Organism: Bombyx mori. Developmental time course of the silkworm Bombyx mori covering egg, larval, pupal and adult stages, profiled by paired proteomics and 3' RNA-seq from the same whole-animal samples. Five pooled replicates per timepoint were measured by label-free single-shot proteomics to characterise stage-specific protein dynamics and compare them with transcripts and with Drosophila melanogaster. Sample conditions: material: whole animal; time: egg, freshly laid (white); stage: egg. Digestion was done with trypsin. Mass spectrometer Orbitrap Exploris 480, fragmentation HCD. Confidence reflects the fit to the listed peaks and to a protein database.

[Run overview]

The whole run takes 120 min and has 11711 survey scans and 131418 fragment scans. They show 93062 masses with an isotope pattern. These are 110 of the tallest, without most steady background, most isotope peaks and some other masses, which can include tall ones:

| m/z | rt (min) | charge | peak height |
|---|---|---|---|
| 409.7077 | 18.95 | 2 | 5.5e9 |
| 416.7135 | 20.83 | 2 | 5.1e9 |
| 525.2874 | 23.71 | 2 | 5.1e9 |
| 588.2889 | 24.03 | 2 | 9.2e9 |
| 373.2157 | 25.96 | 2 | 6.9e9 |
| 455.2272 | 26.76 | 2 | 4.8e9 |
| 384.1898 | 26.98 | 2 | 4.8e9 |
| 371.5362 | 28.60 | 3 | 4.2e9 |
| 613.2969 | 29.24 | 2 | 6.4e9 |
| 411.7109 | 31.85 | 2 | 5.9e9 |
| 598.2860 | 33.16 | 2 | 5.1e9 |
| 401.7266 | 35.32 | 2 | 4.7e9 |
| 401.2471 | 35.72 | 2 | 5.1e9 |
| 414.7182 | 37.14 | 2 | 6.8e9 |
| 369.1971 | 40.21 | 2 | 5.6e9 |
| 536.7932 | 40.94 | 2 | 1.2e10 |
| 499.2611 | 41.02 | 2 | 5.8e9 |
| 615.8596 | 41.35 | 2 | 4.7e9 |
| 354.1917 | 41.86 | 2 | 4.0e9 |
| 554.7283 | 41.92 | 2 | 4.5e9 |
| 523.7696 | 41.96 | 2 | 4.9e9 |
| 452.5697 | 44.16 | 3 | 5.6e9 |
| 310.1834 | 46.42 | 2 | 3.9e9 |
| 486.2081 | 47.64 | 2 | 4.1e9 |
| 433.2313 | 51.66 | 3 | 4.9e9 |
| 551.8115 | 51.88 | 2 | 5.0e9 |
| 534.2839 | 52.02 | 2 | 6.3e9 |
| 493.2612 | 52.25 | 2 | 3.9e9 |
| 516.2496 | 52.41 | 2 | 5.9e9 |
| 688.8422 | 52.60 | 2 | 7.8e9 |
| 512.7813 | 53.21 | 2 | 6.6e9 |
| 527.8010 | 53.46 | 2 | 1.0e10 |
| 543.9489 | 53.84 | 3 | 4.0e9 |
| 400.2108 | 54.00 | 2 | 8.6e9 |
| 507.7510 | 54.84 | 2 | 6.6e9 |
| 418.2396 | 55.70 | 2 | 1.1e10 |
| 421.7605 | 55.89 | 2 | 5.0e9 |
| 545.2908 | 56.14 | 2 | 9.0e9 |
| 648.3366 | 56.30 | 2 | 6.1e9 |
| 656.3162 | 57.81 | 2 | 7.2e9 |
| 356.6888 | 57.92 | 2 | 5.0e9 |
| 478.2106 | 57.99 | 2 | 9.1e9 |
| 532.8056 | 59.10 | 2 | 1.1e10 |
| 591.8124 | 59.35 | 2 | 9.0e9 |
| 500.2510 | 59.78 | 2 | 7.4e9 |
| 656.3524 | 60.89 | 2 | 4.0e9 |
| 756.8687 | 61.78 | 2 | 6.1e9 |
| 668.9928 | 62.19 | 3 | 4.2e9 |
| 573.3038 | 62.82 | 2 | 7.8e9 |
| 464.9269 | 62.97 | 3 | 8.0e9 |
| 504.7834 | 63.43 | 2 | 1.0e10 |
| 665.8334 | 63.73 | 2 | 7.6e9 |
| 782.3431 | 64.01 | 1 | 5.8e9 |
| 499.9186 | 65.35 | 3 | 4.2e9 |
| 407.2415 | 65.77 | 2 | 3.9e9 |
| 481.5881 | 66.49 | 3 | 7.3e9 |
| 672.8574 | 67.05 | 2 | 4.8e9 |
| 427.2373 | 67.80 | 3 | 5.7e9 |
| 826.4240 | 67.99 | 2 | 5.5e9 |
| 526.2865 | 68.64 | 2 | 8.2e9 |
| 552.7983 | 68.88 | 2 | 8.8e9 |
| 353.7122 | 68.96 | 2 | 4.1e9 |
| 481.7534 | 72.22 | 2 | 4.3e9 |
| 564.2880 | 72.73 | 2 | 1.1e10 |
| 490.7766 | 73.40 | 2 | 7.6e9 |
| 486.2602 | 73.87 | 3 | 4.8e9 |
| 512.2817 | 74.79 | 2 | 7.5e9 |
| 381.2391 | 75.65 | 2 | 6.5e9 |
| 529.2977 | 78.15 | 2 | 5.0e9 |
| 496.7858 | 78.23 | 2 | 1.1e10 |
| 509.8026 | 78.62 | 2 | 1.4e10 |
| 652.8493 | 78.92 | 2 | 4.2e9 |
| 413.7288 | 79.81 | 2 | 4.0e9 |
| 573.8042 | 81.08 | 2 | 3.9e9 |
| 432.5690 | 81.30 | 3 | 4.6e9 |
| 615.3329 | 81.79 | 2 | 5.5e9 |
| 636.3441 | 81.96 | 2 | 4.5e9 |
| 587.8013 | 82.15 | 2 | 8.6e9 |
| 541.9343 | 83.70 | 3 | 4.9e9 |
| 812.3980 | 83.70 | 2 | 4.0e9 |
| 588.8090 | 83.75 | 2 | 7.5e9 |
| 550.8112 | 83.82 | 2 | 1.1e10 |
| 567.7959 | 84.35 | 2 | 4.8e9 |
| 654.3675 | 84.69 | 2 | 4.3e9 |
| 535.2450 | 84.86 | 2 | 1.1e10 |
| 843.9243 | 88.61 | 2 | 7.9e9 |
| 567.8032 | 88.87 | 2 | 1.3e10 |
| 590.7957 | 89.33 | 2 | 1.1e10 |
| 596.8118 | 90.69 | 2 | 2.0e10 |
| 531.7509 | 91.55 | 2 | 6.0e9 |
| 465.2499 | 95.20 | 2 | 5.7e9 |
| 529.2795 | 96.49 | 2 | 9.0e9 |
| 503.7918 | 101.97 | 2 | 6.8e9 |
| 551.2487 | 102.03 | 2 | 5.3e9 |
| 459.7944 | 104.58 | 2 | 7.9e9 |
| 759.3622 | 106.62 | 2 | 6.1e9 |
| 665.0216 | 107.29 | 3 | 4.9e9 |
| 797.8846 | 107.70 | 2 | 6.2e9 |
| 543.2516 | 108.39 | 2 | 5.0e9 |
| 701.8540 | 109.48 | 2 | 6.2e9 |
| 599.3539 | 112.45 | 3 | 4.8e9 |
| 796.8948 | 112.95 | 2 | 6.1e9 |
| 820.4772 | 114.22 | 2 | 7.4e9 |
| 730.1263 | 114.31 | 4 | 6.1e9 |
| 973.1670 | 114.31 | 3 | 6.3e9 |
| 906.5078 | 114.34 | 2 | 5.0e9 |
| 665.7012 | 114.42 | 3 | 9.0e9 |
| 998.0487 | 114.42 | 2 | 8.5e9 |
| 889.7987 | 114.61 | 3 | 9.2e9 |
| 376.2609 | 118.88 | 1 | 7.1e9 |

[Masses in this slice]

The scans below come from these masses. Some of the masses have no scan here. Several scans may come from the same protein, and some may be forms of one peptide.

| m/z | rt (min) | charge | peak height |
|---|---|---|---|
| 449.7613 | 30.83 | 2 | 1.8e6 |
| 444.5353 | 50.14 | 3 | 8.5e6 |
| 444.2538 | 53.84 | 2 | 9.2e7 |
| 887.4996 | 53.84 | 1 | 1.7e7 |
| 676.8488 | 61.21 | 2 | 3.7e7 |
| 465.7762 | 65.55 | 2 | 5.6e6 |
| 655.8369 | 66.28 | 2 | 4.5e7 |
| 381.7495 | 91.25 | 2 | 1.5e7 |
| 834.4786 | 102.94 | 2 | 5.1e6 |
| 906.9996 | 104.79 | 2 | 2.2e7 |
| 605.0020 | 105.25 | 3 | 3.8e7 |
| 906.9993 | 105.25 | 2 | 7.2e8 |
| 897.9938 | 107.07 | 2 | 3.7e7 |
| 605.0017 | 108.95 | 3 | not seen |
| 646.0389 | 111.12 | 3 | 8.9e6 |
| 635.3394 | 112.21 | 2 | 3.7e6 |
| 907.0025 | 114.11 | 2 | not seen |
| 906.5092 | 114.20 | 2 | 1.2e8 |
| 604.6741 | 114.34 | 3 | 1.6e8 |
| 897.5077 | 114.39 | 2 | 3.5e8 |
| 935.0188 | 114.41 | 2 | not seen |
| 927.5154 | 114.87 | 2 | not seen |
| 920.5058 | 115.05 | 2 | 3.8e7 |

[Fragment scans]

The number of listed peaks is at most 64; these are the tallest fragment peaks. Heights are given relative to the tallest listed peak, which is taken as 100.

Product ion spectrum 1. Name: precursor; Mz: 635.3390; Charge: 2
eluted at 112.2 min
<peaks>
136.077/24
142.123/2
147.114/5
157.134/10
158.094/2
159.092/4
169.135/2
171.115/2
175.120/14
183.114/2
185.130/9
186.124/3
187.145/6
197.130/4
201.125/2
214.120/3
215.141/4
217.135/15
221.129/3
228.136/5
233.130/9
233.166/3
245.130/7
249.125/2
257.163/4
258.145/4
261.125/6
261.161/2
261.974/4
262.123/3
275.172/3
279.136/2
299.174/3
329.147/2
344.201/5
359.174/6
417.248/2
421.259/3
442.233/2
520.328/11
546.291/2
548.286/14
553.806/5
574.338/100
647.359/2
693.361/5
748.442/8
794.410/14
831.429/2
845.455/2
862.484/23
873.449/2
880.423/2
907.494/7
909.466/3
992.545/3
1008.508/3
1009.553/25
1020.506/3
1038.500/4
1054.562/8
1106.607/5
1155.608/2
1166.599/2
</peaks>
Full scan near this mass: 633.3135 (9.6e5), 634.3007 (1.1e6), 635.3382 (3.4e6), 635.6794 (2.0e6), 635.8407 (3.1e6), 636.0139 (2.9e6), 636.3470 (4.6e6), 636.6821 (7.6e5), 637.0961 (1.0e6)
Candidates, best first: {"YPFNIDVFVR": "99%"}
Fragment matches:
136.077 → Imm-Y
158.094 → y1-NH3
175.120 → y1
233.130 → a2
257.163 → y2-NH3
261.125 → b2
359.174 → PFN internal
421.259 → y3
442.233 → NIDV internal
520.328 → y4
553.806 → y9++
748.442 → y6
845.455 → y7-NH3
862.484 → y7
1009.553 → y8
1106.607 → y9

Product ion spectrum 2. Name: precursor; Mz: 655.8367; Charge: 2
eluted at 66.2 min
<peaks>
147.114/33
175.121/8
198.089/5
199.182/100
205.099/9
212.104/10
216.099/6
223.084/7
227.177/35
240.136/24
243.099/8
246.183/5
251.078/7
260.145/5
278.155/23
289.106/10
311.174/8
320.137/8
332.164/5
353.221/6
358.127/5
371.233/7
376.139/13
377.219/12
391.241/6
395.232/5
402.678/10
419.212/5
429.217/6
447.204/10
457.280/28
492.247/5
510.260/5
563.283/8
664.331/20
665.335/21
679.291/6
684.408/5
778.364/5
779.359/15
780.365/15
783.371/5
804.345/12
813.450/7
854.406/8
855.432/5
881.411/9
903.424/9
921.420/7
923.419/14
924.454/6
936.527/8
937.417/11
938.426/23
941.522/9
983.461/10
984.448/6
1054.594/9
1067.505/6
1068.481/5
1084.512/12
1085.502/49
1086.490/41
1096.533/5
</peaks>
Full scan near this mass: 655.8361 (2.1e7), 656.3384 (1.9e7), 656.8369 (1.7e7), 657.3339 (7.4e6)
Candidates, best first: {"IIFGTN(deam)TADTTR": "99%"}
Fragment matches:
175.121 → y1
199.182 → a2
227.177 → b2
377.219 → y3
492.247 → y4
563.283 → y5
664.331 → y6
779.359 → y7
1084.512 → y10

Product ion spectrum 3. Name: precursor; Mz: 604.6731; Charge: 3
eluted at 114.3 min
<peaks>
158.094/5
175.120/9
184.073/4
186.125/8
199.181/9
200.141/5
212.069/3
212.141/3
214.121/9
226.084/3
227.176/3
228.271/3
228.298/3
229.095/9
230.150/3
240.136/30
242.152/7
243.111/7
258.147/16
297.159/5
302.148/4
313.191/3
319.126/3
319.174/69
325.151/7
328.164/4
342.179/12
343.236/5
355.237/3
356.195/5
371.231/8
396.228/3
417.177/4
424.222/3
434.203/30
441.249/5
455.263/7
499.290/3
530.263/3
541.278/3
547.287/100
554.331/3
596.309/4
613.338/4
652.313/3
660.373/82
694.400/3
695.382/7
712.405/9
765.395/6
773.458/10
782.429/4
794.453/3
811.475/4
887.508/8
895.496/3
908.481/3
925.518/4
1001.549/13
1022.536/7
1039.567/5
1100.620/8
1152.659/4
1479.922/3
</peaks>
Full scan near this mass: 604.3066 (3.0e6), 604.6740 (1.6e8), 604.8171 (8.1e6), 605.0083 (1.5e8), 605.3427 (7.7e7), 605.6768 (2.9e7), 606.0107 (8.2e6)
Candidates, best first: {"GSIIQNVVNNLIIDGSR": "99%"}
Fragment matches:
158.094 → y1-NH3
175.120 → y1
186.125 → NV-CO internal
199.181 → II-CO internal
214.121 → NV internal
227.176 → II internal
229.095 → NN internal
230.150 → a3
240.136 → b3-H2O
242.152 → IQ internal
243.111 → QN internal
258.147 → b3
302.148 → y3-NH3
313.191 → NVV internal
319.174 → y3
328.164 → VNN internal
342.179 → QNV internal
343.236 → a4
355.237 → IIQ internal
356.195 → IQN internal
371.231 → b4
417.177 → y4-NH3
434.203 → y4
441.249 → QNVV internal
455.263 → IQNV internal
499.290 → b5
530.263 → y5-NH3
547.287 → y5
596.309 → b6-NH3
613.338 → b6
660.373 → y6
694.400 → b7-H2O
695.382 → b7-NH3
712.405 → b7
773.458 → y7
794.453 → b8-NH3
811.475 → b8
887.508 → y8
908.481 → b9-NH3
925.518 → b9
1001.549 → y9
1022.536 → b10-NH3
1039.567 → b10
1100.620 → y10
1152.659 → b11

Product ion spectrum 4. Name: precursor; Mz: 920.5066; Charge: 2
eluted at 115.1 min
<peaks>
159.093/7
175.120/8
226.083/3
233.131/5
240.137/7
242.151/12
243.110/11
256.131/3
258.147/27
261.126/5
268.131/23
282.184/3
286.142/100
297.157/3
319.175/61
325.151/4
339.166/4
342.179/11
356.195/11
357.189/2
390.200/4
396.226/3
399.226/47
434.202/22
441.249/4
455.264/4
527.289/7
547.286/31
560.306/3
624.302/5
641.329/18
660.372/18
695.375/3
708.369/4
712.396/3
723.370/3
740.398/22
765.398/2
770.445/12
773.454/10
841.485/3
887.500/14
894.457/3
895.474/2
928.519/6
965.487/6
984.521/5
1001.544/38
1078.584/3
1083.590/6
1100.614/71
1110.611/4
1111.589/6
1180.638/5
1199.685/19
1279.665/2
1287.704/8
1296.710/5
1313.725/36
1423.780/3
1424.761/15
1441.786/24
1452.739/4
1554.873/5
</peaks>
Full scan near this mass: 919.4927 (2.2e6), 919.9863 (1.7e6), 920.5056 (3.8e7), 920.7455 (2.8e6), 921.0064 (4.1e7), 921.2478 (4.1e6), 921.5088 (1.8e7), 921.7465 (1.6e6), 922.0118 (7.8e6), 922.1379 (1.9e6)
Relative to scan 3, this peptide measures about 28.00 Da heavier. The peaks in common include that scan's y3, y4, y5, y6, y7, y8, y9 and y10. Moved by the same mass: scan 3's b3 to 286.142, b4 to 399.226, b5 to 527.289, b6 to 641.329, b7 to 740.398.
Candidates, best first: {"(fo)-GSIIQNVVNNLIIDGSR": "70%", "GS(fo)IIQNVVNNLIIDGSR": "15%"}
The site of the modification is ambiguous.
Fragment matches, assuming the first:
175.120 → y1
242.151 → IQ internal
243.110 → QN internal
258.147 → a3
268.131 → b3-H2O
286.142 → b3
319.175 → y3
342.179 → QNV internal
356.195 → IQN internal
399.226 → b4
434.202 → y4
441.249 → QNVV internal
455.264 → IQNV internal
527.289 → b5
547.286 → y5
624.302 → b6-NH3
641.329 → b6
660.372 → y6
712.396 → y13-H2O++
723.370 → b7-NH3
740.398 → b7
773.454 → y7
887.500 → y8
984.521 → y9-NH3
1001.544 → y9
1083.590 → y10-NH3
1100.614 → y10
1180.638 → b11
1199.685 → y11
1296.710 → y12-NH3
1313.725 → y12
1423.780 → y13-H2O
1424.761 → y13-NH3
1441.786 → y13
1554.873 → y14

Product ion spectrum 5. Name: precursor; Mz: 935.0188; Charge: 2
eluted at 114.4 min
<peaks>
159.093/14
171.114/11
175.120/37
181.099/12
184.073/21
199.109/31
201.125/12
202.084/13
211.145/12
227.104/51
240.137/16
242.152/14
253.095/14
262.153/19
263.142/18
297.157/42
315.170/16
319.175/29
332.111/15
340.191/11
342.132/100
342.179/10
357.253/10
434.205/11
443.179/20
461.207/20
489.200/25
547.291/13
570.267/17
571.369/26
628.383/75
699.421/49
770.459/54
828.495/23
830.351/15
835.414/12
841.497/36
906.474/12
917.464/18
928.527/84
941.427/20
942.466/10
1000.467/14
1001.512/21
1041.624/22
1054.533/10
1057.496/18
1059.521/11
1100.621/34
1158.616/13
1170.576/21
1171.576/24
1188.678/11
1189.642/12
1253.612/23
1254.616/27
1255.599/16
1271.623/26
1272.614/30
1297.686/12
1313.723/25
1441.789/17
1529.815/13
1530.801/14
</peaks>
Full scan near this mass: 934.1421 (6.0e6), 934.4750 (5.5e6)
Compared with scan 3, the neutral mass is about 57.03 Da heavier. Shared peaks include scan 3's y1, y3, y4, y5 and y10. Shifted by that mass: that scan's b3 to 315.170.
Candidates, best first: {"(cam)-GSIIQNVVNNLIIDGSR": "75%"}
Fragment matches:
175.120 → y1
184.073 → b2-H2O
202.084 → b2
262.153 → y2
297.157 → b3-H2O
315.170 → b3
319.175 → y3
434.205 → y4
547.291 → y5
1100.621 → y10
1313.723 → y12
1441.789 → y13

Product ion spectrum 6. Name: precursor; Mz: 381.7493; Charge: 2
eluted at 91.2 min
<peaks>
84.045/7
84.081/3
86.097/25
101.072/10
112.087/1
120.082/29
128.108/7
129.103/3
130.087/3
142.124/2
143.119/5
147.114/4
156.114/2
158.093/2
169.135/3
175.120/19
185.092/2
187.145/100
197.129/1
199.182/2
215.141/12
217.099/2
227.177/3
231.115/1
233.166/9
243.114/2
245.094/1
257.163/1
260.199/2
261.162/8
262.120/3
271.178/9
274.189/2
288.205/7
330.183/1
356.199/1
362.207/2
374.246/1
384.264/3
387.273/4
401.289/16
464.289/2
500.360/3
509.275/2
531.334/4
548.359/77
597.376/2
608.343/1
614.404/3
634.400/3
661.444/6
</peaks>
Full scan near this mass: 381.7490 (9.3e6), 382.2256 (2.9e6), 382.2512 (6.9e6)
Candidates, best first: no confident match

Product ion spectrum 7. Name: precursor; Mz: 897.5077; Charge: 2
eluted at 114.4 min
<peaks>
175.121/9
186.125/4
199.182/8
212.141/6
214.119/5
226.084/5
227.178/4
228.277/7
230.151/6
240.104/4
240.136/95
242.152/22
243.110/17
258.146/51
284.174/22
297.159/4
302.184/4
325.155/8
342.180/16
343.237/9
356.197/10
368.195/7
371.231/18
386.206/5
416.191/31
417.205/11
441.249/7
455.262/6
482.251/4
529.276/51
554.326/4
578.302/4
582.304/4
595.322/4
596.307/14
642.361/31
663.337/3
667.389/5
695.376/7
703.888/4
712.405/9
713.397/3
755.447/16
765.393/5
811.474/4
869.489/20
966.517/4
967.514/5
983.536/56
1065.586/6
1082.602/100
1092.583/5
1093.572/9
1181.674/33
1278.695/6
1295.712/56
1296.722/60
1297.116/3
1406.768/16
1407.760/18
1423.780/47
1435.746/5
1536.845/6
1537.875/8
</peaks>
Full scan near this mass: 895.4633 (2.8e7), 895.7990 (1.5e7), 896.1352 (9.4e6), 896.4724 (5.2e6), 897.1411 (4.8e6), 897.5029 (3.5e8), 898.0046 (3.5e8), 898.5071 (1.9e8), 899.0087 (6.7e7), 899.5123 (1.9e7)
Relative to scan 3, the neutral mass is about 18.00 Da lighter. The peaks in common include that scan's b3, b4, b7, b8 and y1. Shifted by that mass: that scan's y6 to 642.361, y7 to 755.447, y9 to 983.536, y10 to 1082.602.
Candidates, best first: {"GSIIQNVVNNLIID(-h2o)GSR": "55%", "GSIIQNVVNNLIIDGS(-h2o)R": "30%"}
The site of the modification is ambiguous.
Fragment matches, assuming the first:
175.121 → y1
186.125 → NV-CO internal
199.182 → II-CO internal
214.119 → NV internal
227.178 → II internal
230.151 → a3
240.136 → b3-H2O
242.152 → IQ internal
243.110 → QN internal
258.146 → b3
342.180 → QNV internal
343.237 → a4
356.197 → IQN internal
371.231 → b4
416.191 → y4
441.249 → QNVV internal
455.262 → IQNV internal
529.276 → y5
595.322 → b6-H2O
596.307 → b6-NH3
642.361 → y6
695.376 → b7-NH3
712.405 → b7
755.447 → y7
811.474 → b8
869.489 → y8
966.517 → y9-NH3
967.514 → y9-NH3 iso1
983.536 → y9
1065.586 → y10-NH3
1082.602 → y10
1181.674 → y11
1278.695 → y12-NH3
1295.712 → y12
1296.722 → y12 iso1
1423.780 → y13
1536.845 → y14

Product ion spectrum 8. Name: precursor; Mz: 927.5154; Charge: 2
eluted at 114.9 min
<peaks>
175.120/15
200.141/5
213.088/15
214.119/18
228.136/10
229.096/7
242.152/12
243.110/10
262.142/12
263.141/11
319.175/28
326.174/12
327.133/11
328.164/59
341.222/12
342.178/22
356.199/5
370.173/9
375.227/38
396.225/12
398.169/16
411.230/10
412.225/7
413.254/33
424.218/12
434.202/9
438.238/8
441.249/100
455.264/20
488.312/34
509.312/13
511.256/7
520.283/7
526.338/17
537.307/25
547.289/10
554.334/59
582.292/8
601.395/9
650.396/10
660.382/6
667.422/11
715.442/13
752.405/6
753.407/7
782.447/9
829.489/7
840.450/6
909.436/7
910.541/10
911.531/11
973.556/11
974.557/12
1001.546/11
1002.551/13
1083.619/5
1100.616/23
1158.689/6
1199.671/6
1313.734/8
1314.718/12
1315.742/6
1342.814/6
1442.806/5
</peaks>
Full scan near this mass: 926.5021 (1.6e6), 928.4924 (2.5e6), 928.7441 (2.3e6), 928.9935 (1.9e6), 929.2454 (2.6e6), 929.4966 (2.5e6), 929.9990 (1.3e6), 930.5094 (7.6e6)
Candidates, best first: {"(ac)-GSIIQNVVNNLIIDGSR": "35%"}
Fragment matches:
175.120 → y1
319.175 → y3
434.202 → y4
547.289 → y5
1001.546 → y9
1002.551 → y9 iso1
1100.616 → y10
1199.671 → y11
1313.734 → y12

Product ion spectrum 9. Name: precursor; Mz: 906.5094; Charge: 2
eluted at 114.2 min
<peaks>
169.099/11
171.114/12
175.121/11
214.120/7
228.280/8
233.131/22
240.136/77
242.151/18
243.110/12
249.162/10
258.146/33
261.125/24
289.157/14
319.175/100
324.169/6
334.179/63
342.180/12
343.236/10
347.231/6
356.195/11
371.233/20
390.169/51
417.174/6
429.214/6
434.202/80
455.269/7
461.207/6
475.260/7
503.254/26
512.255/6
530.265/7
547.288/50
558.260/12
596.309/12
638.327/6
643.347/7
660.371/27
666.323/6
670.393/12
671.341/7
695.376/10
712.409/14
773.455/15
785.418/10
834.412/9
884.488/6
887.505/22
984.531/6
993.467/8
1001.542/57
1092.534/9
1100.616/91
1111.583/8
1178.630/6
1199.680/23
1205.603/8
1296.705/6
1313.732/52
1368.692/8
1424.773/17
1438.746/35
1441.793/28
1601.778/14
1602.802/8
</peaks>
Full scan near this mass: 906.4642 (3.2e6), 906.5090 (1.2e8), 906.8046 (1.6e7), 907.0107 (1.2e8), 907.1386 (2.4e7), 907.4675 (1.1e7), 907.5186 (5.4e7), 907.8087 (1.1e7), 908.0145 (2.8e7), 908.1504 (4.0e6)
The same neutral mass as scan 3, in a different charge state and at about the same time. Shared peaks include scan 3's y3, y4, y5, y6, y7, y8, y9 and y10.
Candidates, best first: {"GSIIQNVVNNLIIDGSR": "99%"}
Fragment matches:
175.121 → y1
214.120 → NV internal
240.136 → b3-H2O
242.151 → IQ internal
243.110 → QN internal
258.146 → b3
319.175 → y3
342.180 → QNV internal
343.236 → a4
356.195 → IQN internal
371.233 → b4
417.174 → y4-NH3
434.202 → y4
530.265 → y5-NH3
547.288 → y5
596.309 → b6-NH3
643.347 → y6-NH3
660.371 → y6
695.376 → b7-NH3
712.409 → b7
773.455 → y7
887.505 → y8
984.531 → y9-NH3
1001.542 → y9
1100.616 → y10
1199.680 → y11
1296.705 → y12-NH3
1313.732 → y12
1424.773 → y13-NH3
1441.793 → y13

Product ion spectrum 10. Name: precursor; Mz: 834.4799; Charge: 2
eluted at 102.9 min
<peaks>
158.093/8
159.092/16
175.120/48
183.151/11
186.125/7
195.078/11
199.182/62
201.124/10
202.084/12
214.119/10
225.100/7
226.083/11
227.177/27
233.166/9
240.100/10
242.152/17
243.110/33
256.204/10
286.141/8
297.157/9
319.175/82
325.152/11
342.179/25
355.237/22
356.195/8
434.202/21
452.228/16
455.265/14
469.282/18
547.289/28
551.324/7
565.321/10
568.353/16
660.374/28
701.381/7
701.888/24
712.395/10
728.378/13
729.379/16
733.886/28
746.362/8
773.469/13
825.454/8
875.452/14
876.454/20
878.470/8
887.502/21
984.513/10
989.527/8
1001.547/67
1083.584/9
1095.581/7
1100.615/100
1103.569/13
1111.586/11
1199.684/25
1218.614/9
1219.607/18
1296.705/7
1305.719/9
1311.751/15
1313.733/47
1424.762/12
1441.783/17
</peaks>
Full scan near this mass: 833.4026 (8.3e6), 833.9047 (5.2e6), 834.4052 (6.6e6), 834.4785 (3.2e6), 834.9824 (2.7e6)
Relative to scan 3, the neutral mass is about 144.05 Da lighter. Shared peaks include scan 3's y1, y3, y4, y5, y6, y8, y9 and y10. Moved by the same mass: that scan's b4 to 227.177 (b2 here), b5 to 355.237 (b3 here), b6 to 469.282 (b4 here), b7 to 568.353 (b5 here).
Candidates, best first: {"IIQNVVNNLIIDGSR": "99%"}
Fragment matches:
158.093 → y1-NH3
175.120 → y1
186.125 → NV-CO internal
199.182 → a2
214.119 → NV internal
227.177 → b2
242.152 → IQ internal
243.110 → QN internal
286.141 → IDG internal
319.175 → y3
342.179 → QNV internal
355.237 → b3
356.195 → IQN internal
434.202 → y4
455.265 → IQNV internal
469.282 → b4
547.289 → y5
551.324 → b5-NH3
568.353 → b5
660.374 → y6
712.395 → y13-H2O++
887.502 → y8
984.513 → y9-NH3
1001.547 → y9
1083.584 → y10-NH3
1100.615 → y10
1199.684 → y11
1296.705 → y12-NH3
1313.733 → y12
1424.762 → y13-NH3
1441.783 → y13

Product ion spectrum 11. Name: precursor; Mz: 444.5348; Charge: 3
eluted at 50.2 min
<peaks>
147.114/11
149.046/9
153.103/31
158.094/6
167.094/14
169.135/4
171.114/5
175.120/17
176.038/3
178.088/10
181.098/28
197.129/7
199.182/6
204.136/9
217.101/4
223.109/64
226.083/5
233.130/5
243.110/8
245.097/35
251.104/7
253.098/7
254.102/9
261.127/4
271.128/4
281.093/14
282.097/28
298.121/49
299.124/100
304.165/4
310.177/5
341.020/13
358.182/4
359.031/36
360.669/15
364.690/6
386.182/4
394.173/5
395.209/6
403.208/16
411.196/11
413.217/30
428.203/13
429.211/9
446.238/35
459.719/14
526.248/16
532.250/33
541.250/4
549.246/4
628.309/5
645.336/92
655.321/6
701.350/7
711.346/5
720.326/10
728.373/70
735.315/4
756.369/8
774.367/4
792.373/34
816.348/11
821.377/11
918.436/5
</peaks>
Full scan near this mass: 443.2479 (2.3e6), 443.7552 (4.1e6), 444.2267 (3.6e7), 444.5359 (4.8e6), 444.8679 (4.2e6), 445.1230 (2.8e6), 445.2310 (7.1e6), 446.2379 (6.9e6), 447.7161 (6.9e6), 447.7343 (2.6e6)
Candidates, best first: unassigned

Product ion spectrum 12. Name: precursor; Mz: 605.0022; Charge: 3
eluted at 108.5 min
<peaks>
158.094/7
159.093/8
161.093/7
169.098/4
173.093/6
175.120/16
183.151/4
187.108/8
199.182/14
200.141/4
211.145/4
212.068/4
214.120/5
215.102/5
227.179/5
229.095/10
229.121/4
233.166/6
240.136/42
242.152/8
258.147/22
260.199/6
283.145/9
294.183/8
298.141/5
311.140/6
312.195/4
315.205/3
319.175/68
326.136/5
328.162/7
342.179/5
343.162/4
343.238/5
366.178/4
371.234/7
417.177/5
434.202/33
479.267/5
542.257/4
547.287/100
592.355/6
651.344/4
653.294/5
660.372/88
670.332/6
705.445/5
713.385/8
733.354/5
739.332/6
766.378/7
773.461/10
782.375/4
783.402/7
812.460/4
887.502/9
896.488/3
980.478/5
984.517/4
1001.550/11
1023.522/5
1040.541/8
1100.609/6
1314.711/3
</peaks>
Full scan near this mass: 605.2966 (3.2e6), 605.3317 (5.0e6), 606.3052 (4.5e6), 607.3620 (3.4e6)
Compared with scan 9, the neutral mass is about 0.98 Da heavier. Shared peaks include that scan's y3, y4, y5, y6, y7, y8, y9 and y10. Moved by the same mass: that scan's b7 to 713.385, y12 to 1314.711.
Candidates, best first: {"GSIIQN(deam)VVNNLIIDGSR": "95%"}
Fragment matches:
158.094 → y1-NH3
175.120 → y1
187.108 → N(deam)V-CO internal
199.182 → II-CO internal
214.120 → VN internal
215.102 → N(deam)V internal
227.179 → II internal
229.095 → NN internal
229.121 → ID internal
240.136 → b3-H2O
242.152 → IQ internal
258.147 → b3
319.175 → y3
328.162 → VNN internal
342.179 → NNL internal
343.162 → QN(deam)V internal
343.238 → a4
371.234 → b4
417.177 → y4-NH3
434.202 → y4
547.287 → y5
660.372 → y6
713.385 → b7
773.461 → y7
812.460 → b8
887.502 → y8
984.517 → y9-NH3
1001.550 → y9
1023.522 → b10-NH3
1040.541 → b10
1100.609 → y10
1314.711 → y12

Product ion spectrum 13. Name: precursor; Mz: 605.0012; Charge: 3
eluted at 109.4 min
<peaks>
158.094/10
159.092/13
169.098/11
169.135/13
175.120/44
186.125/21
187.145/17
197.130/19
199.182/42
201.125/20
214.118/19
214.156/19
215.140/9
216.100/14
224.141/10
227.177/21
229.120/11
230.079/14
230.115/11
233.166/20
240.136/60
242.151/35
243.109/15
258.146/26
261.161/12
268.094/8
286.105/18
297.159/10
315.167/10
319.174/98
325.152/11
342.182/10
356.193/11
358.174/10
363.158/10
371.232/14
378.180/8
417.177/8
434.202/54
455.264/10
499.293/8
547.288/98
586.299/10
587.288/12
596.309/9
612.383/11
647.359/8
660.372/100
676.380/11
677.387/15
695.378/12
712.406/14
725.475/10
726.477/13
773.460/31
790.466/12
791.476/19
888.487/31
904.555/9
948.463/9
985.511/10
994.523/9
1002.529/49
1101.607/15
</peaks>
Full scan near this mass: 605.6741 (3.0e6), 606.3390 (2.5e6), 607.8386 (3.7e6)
Same precursor as scan 12. A modification may sit on another residue here, which would move the fragments between the two sites. The peaks in common include that scan's b3, b4, y1, y3, y4, y5, y6 and y7.
Candidates, best first: {"GSIIQNVVNN(deam)LIIDGSR": "95%"}
Fragment matches:
158.094 → y1-NH3
175.120 → y1
186.125 → NV-CO internal
199.182 → II-CO internal
201.125 → SI internal
214.118 → NV internal
214.156 → IQ-CO internal
227.177 → II internal
229.120 → N(deam)L internal
230.079 → NN(deam) internal
240.136 → b3-H2O
242.151 → IQ internal
243.109 → QN internal
258.146 → b3
319.174 → y3
342.182 → QNV internal
356.193 → IQN internal
371.232 → b4
417.177 → y4-NH3
434.202 → y4
455.264 → IQNV internal
499.293 → b5
547.288 → y5
596.309 → b6-NH3
660.372 → y6
695.378 → b7-NH3
712.406 → b7
773.460 → y7
888.487 → y8
985.511 → y9-NH3
1002.529 → y9
1101.607 → y10

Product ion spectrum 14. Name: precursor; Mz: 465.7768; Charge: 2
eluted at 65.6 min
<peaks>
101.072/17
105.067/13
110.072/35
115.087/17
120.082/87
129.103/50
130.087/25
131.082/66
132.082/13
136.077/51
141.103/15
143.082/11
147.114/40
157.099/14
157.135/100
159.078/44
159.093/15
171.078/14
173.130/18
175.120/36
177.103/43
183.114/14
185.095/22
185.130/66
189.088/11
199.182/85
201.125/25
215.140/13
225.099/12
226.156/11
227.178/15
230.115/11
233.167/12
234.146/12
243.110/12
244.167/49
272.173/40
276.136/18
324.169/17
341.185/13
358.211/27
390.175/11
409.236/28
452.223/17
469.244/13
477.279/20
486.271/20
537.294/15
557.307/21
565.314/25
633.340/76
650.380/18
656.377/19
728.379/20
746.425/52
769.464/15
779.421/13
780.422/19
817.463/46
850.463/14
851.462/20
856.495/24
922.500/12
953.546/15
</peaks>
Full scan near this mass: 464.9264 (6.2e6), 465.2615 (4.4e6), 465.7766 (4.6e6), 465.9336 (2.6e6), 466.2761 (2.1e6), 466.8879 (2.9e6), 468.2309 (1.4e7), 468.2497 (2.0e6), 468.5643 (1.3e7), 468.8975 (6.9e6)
Candidates, best first: {"IAIFQNPK": "99%"}
Fragment matches:
101.072 → Imm-Q
120.082 → Imm-F
129.103 → y1-H2O
130.087 → y1-NH3
147.114 → y1
157.135 → a2
185.130 → b2
226.156 → y2-H2O
244.167 → y2
341.185 → y3-NH3
358.211 → y3
409.236 → y7++
469.244 → y4-NH3
486.271 → y4
633.340 → y5
746.425 → y6
817.463 → y7
Probably mixed in: SAILSAAELQHPR [z=3] - b2 159.078, y1 175.120, y2 272.173, y4 537.294, y5 650.380, y6 779.421, y7 850.463

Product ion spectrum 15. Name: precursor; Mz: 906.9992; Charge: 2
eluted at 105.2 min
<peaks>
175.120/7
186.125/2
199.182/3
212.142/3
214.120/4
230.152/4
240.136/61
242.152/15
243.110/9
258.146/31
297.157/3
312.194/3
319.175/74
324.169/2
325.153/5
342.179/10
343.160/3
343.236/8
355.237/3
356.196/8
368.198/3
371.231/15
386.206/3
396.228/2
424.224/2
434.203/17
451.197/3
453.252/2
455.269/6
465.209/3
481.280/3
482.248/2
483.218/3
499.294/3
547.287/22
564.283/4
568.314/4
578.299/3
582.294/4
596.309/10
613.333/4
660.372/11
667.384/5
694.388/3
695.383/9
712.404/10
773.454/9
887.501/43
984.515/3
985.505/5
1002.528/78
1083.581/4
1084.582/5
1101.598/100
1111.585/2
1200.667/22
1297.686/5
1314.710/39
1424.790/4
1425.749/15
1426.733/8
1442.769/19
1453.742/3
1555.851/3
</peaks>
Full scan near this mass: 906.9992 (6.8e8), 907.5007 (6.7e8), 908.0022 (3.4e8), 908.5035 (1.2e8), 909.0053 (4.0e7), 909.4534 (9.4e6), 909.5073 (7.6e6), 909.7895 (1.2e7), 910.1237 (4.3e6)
Same neutral mass as scan 12, at another charge, but 3 min earlier. A modification may sit on another residue here, which would move the fragments between the two sites. The peaks in common include that scan's y1, y3, y4, y5, y6, y7, y8 and y12.
Candidates, best first: {"GSIIQNVVN(deam)NLIIDGSR": "98%"}
Fragment matches:
175.120 → y1
186.125 → NV-CO internal
214.120 → NV internal
230.152 → a3
240.136 → b3-H2O
242.152 → IQ internal
243.110 → QN internal
258.146 → b3
319.175 → y3
342.179 → QNV internal
343.236 → a4
355.237 → IIQ internal
356.196 → IQN internal
371.231 → b4
434.203 → y4
481.280 → b5-H2O
499.294 → b5
547.287 → y5
596.309 → b6-NH3
613.333 → b6
660.372 → y6
694.388 → b7-H2O
695.383 → b7-NH3
712.404 → b7
773.454 → y7
887.501 → y8
984.515 → y9-H2O
985.505 → y9-NH3
1002.528 → y9
1083.581 → y10-H2O
1084.582 → y10-H2O iso1
1101.598 → y10
1200.667 → y11
1297.686 → y12-NH3
1314.710 → y12
1425.749 → y13-NH3
1442.769 → y13
1555.851 → y14

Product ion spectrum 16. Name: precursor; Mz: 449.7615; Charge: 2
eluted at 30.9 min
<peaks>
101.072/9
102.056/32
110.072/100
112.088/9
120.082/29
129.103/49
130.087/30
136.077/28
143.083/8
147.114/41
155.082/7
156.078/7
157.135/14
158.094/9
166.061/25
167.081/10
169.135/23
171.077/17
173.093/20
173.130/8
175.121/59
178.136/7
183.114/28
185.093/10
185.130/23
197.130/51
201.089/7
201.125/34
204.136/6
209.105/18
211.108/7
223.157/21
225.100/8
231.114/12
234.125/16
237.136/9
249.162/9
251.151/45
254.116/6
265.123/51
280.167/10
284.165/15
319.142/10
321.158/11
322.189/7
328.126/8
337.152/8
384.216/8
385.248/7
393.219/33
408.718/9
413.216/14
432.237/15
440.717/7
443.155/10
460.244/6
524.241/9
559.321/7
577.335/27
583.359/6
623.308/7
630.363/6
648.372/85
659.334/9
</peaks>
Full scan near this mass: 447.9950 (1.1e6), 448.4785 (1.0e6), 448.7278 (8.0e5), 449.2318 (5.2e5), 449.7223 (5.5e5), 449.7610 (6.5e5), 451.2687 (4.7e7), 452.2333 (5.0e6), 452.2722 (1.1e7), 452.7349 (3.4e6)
Candidates, best first: {"LHATLSTR": "60%"}
Fragment matches:
110.072 → Imm-H
112.088 → Imm-R-NH3
158.094 → y1-NH3
175.121 → y1
223.157 → a2
251.151 → b2
280.167 → y5-H2O++
322.189 → b3
384.216 → y7-H2O++
393.219 → y7++
559.321 → y5-H2O
577.335 → y5
630.363 → y6-H2O
648.372 → y6

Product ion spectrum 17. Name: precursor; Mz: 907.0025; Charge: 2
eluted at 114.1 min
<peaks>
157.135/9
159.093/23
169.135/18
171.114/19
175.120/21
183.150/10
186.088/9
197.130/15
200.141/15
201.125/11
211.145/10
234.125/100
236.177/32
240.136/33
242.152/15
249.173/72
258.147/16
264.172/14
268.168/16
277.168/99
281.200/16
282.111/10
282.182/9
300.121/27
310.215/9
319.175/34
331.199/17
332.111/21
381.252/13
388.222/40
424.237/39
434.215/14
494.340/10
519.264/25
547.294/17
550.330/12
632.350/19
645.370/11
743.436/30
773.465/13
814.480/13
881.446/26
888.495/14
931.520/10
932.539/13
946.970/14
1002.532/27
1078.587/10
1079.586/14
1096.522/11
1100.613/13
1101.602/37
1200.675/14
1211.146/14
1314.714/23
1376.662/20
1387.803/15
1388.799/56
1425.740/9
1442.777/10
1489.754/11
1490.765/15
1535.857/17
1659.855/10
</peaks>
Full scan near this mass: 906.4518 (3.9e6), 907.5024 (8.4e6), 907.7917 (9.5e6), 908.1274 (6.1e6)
Same neutral mass as scan 12, at another charge, but 6 min later. A modification may sit on another residue here, which would move the fragments between the two sites. Shared peaks include that scan's b3, y1, y3, y5, y7 and y12.
Candidates, best first: {"GSIIQNVVNN(deam)LIIDGSR": "95%"}
Fragment matches:
175.120 → y1
240.136 → b3-H2O
258.147 → b3
319.175 → y3
547.294 → y5
773.465 → y7
888.495 → y8
1002.532 → y9
1101.602 → y10
1200.675 → y11
1314.714 → y12
1425.740 → y13-NH3
1442.777 → y13

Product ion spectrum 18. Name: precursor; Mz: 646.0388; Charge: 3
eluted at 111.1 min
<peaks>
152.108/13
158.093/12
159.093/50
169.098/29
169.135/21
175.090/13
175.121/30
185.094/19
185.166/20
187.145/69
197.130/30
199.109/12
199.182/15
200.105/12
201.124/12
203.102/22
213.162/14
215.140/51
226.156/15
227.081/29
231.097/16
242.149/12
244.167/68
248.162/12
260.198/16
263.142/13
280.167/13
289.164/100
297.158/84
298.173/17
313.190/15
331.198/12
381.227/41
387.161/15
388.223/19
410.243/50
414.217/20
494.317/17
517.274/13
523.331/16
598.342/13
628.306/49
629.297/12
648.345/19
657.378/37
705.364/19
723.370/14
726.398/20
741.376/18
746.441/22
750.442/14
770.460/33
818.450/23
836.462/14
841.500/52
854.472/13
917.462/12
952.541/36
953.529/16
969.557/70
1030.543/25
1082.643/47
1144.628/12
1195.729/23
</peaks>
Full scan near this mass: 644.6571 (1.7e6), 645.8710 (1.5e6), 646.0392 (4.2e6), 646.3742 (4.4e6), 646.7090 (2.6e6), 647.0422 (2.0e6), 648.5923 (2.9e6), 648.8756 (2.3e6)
Candidates, best first: {"LTTEPAQLIQALYLHPK": "99%"}
Fragment matches:
169.098 → PA internal
185.094 → TT-H2O internal
187.145 → a2
197.130 → b2-H2O
200.105 → AQ internal
203.102 → TT internal
215.140 → b2
226.156 → y2-H2O
231.097 → TE internal
242.149 → QL internal
244.167 → y2
297.158 → PAQ internal
313.190 → AQL internal
381.227 → y3
410.243 → PAQL internal
414.217 → YLH internal
494.317 → y4
523.331 → PAQLI internal
657.378 → y5
723.370 → b7-H2O
741.376 → b7
746.441 → y13++
770.460 → y6
836.462 → b8-H2O
841.500 → y7
854.472 → b8
969.557 → y8
1082.643 → y9
1195.729 → y10

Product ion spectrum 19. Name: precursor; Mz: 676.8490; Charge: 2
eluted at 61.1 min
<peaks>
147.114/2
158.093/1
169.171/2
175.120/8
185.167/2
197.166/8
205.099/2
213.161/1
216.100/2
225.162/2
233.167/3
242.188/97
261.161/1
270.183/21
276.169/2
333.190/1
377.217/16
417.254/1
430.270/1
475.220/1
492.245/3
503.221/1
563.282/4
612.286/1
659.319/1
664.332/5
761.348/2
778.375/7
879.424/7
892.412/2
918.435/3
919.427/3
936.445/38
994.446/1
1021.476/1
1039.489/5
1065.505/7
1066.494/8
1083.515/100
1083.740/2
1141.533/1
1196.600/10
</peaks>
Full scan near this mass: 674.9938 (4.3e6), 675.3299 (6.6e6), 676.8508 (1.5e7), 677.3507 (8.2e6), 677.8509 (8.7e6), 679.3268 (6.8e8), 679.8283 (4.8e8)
Compared with scan 2, the neutral mass is about 42.02 Da heavier. The peaks in common include scan 2's y1, y3, y4, y5 and y6.
Candidates, best first: {"(carb)-IIFGTNTADTTR": "80%"}
Fragment matches:
158.093 → y1-NH3
175.120 → y1
205.099 → FG internal
216.100 → TN internal
233.167 → IF-CO internal
242.188 → a2
261.161 → IF internal
270.183 → b2
276.169 → y2
377.217 → y3
417.254 → b3
475.220 → y4-NH3
492.245 → y4
563.282 → y5
664.332 → y6
761.348 → y7-NH3
778.375 → y7
879.424 → y8
918.435 → y9-H2O
919.427 → y9-NH3
936.445 → y9
1065.505 → y10-H2O
1066.494 → y10-NH3
1083.515 → y10
1196.600 → y11

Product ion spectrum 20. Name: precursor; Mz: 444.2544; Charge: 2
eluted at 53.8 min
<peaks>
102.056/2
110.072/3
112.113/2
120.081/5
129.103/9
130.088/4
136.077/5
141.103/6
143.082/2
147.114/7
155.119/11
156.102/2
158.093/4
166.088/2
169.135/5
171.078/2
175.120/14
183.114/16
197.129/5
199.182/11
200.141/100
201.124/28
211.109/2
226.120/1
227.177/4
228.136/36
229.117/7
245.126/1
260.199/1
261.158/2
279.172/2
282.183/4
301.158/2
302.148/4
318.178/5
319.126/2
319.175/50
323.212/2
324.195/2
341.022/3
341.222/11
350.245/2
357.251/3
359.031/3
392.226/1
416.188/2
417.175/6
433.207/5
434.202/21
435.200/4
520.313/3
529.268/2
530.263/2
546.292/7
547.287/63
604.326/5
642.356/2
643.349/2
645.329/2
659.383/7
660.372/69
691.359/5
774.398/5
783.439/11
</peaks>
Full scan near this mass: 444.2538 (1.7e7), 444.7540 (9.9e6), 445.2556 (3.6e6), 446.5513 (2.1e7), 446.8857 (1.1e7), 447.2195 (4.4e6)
Relative to scan 10, this peptide measures about 780.45 Da lighter. Shared peaks include that scan's y1, y3, y4, y5 and y6.
Candidates, best first: {"NLIIDGSR": "99%"}
Fragment matches:
158.093 → y1-NH3
175.120 → y1
199.182 → LI-CO internal
200.141 → a2
211.109 → b2-NH3
227.177 → LI internal
228.136 → b2
245.126 → y2-NH3
302.148 → y3-NH3
319.175 → y3
323.212 → b3-H2O
324.195 → b3-NH3
341.222 → b3
416.188 → y4-H2O
417.175 → y4-NH3
434.202 → y4
530.263 → y5-NH3
547.287 → y5
642.356 → y6-H2O
643.349 → y6-NH3
660.372 → y6

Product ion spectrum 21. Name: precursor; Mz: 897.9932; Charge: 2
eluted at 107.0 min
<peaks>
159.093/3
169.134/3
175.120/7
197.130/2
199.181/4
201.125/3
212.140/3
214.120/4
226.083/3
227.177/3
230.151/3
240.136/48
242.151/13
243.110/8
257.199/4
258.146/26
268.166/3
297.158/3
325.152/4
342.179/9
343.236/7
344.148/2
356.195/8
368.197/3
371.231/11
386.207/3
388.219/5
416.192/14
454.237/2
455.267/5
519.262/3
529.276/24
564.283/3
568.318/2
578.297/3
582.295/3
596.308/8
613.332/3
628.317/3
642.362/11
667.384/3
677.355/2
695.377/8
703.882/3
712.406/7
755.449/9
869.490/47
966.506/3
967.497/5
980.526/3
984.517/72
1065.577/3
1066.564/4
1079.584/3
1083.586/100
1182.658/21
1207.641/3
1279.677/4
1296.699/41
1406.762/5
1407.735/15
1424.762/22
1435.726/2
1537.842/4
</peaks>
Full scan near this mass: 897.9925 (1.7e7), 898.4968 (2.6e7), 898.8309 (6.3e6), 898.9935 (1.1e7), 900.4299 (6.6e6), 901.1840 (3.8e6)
Candidates, best first: {"GSIIQNVVN(-nh3)NLIIDGSR": "35%", "GSIIQNVVNN(-nh3)LIIDGSR": "35%"}
The site of the modification is ambiguous.
Fragment matches, assuming the first:
175.120 → y1
199.181 → II-CO internal
201.125 → SI internal
214.120 → NV internal
227.177 → II internal
230.151 → a3
240.136 → b3-H2O
242.151 → IQ internal
243.110 → QN internal
258.146 → b3
325.152 → N(-nh3)NL internal
342.179 → QNV internal
343.236 → a4
356.195 → IQN internal
371.231 → b4
416.192 → y4-H2O
455.267 → IQNV internal
529.276 → y5-H2O
596.308 → b6-NH3
613.332 → b6
642.362 → y6-H2O
695.377 → b7-NH3
703.882 → y13-H2O++
712.406 → b7
755.449 → y7-H2O
869.490 → y16++
966.506 → y9-H2O
967.497 → y9-NH3
984.517 → y9
1065.577 → y10-H2O
1066.564 → y10-NH3
1083.586 → y10
1182.658 → y11
1279.677 → y12-NH3
1296.699 → y12
1407.735 → y13-NH3
1424.762 → y13
1537.842 → y14

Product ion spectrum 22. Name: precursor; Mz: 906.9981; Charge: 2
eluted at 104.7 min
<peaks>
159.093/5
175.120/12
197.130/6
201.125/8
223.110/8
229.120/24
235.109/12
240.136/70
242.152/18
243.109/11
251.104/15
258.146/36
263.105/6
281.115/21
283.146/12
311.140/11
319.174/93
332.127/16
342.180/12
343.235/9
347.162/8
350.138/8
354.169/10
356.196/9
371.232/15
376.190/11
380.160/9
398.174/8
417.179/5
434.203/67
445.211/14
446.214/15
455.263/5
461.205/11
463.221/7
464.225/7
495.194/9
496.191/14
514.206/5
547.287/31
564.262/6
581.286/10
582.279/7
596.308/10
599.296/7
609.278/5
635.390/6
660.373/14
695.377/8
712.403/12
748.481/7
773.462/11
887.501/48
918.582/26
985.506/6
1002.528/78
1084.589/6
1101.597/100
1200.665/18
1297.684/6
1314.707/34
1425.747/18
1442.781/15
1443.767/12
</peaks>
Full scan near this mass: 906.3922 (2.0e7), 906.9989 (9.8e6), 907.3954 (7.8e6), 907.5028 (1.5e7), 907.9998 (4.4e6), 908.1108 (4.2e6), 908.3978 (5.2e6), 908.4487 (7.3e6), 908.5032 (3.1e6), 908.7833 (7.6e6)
Same neutral mass as scan 13, at another charge, but 5 min earlier. A modification may sit on another residue here, which would move the fragments between the two sites. Shared peaks include that scan's y1, y3, y4, y5, y6, y7, y9 and y10.
Candidates, best first: {"GSIIQNVVN(deam)NLIIDGSR": "98%"}
Fragment matches:
175.120 → y1
201.125 → SI internal
229.120 → ID internal
240.136 → b3-H2O
242.152 → IQ internal
243.109 → QN internal
258.146 → b3
319.174 → y3
342.180 → QNV internal
343.235 → a4
356.196 → IQN internal
371.232 → b4
417.179 → y4-NH3
434.203 → y4
455.263 → IQNV internal
547.287 → y5
596.308 → b6-NH3
660.373 → y6
695.377 → b7-NH3
712.403 → b7
773.462 → y7
887.501 → y8
985.506 → y9-NH3
1002.528 → y9
1101.597 → y10
1200.665 → y11
1297.684 → y12-NH3
1314.707 → y12
1425.747 → y13-NH3
1442.781 → y13

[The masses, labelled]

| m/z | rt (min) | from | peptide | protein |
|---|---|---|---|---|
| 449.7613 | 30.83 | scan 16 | LHATLSTR (uncertain) | RZZ complex subunit KNTC1/ROD C-terminal domain-containing protein (A0A8R1WNZ9), if the peptide is right |
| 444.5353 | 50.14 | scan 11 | unknown | - |
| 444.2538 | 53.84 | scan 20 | NLIIDGSR | Low molecular mass lipoprotein PBMHPC-21 (P09337) |
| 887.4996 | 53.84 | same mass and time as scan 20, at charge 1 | NLIIDGSR | Low molecular mass lipoprotein PBMHPC-21 (P09337) |
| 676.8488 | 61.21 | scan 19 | (carb)-IIFGTNTADTTR (uncertain) | Low molecular mass lipoprotein PBMHPC-21 (P09337), if the peptide is right |
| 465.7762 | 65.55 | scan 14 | IAIFQNPK | RZZ complex subunit KNTC1/ROD C-terminal domain-containing protein (A0A8R1WNZ9) |
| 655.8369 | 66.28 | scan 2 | IIFGTN(deam)TADTTR | Low molecular mass lipoprotein PBMHPC-21 (P09337) |
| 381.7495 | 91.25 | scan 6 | unknown | - |
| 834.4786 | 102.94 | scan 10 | IIQNVVNNLIIDGSR | Low molecular mass lipoprotein PBMHPC-21 (P09337) |
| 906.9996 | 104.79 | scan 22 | GSIIQNVVN(deam)NLIIDGSR | Low molecular mass lipoprotein PBMHPC-21 (P09337) |
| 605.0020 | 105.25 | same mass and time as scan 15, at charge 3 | GSIIQNVVN(deam)NLIIDGSR | Low molecular mass lipoprotein PBMHPC-21 (P09337) |
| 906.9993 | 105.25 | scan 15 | GSIIQNVVN(deam)NLIIDGSR | Low molecular mass lipoprotein PBMHPC-21 (P09337) |
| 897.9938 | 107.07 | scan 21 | GSIIQNVVN(-nh3)NLIIDGSR (only a guess) | Low molecular mass lipoprotein PBMHPC-21 (P09337), if the peptide is right |
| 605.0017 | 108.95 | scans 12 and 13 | GSIIQNVVNN(deam)LIIDGSR | Low molecular mass lipoprotein PBMHPC-21 (P09337) |
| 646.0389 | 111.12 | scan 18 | LTTEPAQLIQALYLHPK | RZZ complex subunit KNTC1/ROD C-terminal domain-containing protein (A0A8R1WNZ9) |
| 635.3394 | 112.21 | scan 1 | YPFNIDVFVR | RZZ complex subunit KNTC1/ROD C-terminal domain-containing protein (A0A8R1WNZ9) |
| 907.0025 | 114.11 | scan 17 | GSIIQNVVNN(deam)LIIDGSR | Low molecular mass lipoprotein PBMHPC-21 (P09337) |
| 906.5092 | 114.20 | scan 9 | GSIIQNVVNNLIIDGSR | Low molecular mass lipoprotein PBMHPC-21 (P09337) |
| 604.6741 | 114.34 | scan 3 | GSIIQNVVNNLIIDGSR | Low molecular mass lipoprotein PBMHPC-21 (P09337) |
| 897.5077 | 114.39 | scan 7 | GSIIQNVVNNLIID(-h2o)GSR (site uncertain) | Low molecular mass lipoprotein PBMHPC-21 (P09337) |
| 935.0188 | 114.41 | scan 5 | (cam)-GSIIQNVVNNLIIDGSR (uncertain) | Low molecular mass lipoprotein PBMHPC-21 (P09337), if the peptide is right |
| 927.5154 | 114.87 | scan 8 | (ac)-GSIIQNVVNNLIIDGSR (only a guess) | Low molecular mass lipoprotein PBMHPC-21 (P09337), if the peptide is right |
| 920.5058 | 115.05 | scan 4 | (fo)-GSIIQNVVNNLIIDGSR (site uncertain) | Low molecular mass lipoprotein PBMHPC-21 (P09337) |

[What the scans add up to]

- Scans 1, 14 and 18: 3 peptides of RZZ complex subunit KNTC1/ROD C-terminal domain-containing protein (A0A8R1WNZ9). These scans cover residues 29-36, 458-467 and 1469-1485 of its 1817 residues. Scan 16 may belong here too.
- Scans 2, 3, 4, 7, 9, 10, 12, 13, 15, 17, 20 and 22: 4 peptides of Low molecular mass lipoprotein PBMHPC-21 (P09337). These scans cover residues 62-78 and 191-202 of its 251 residues. Scans 5, 8, 19 and 21 may belong here too.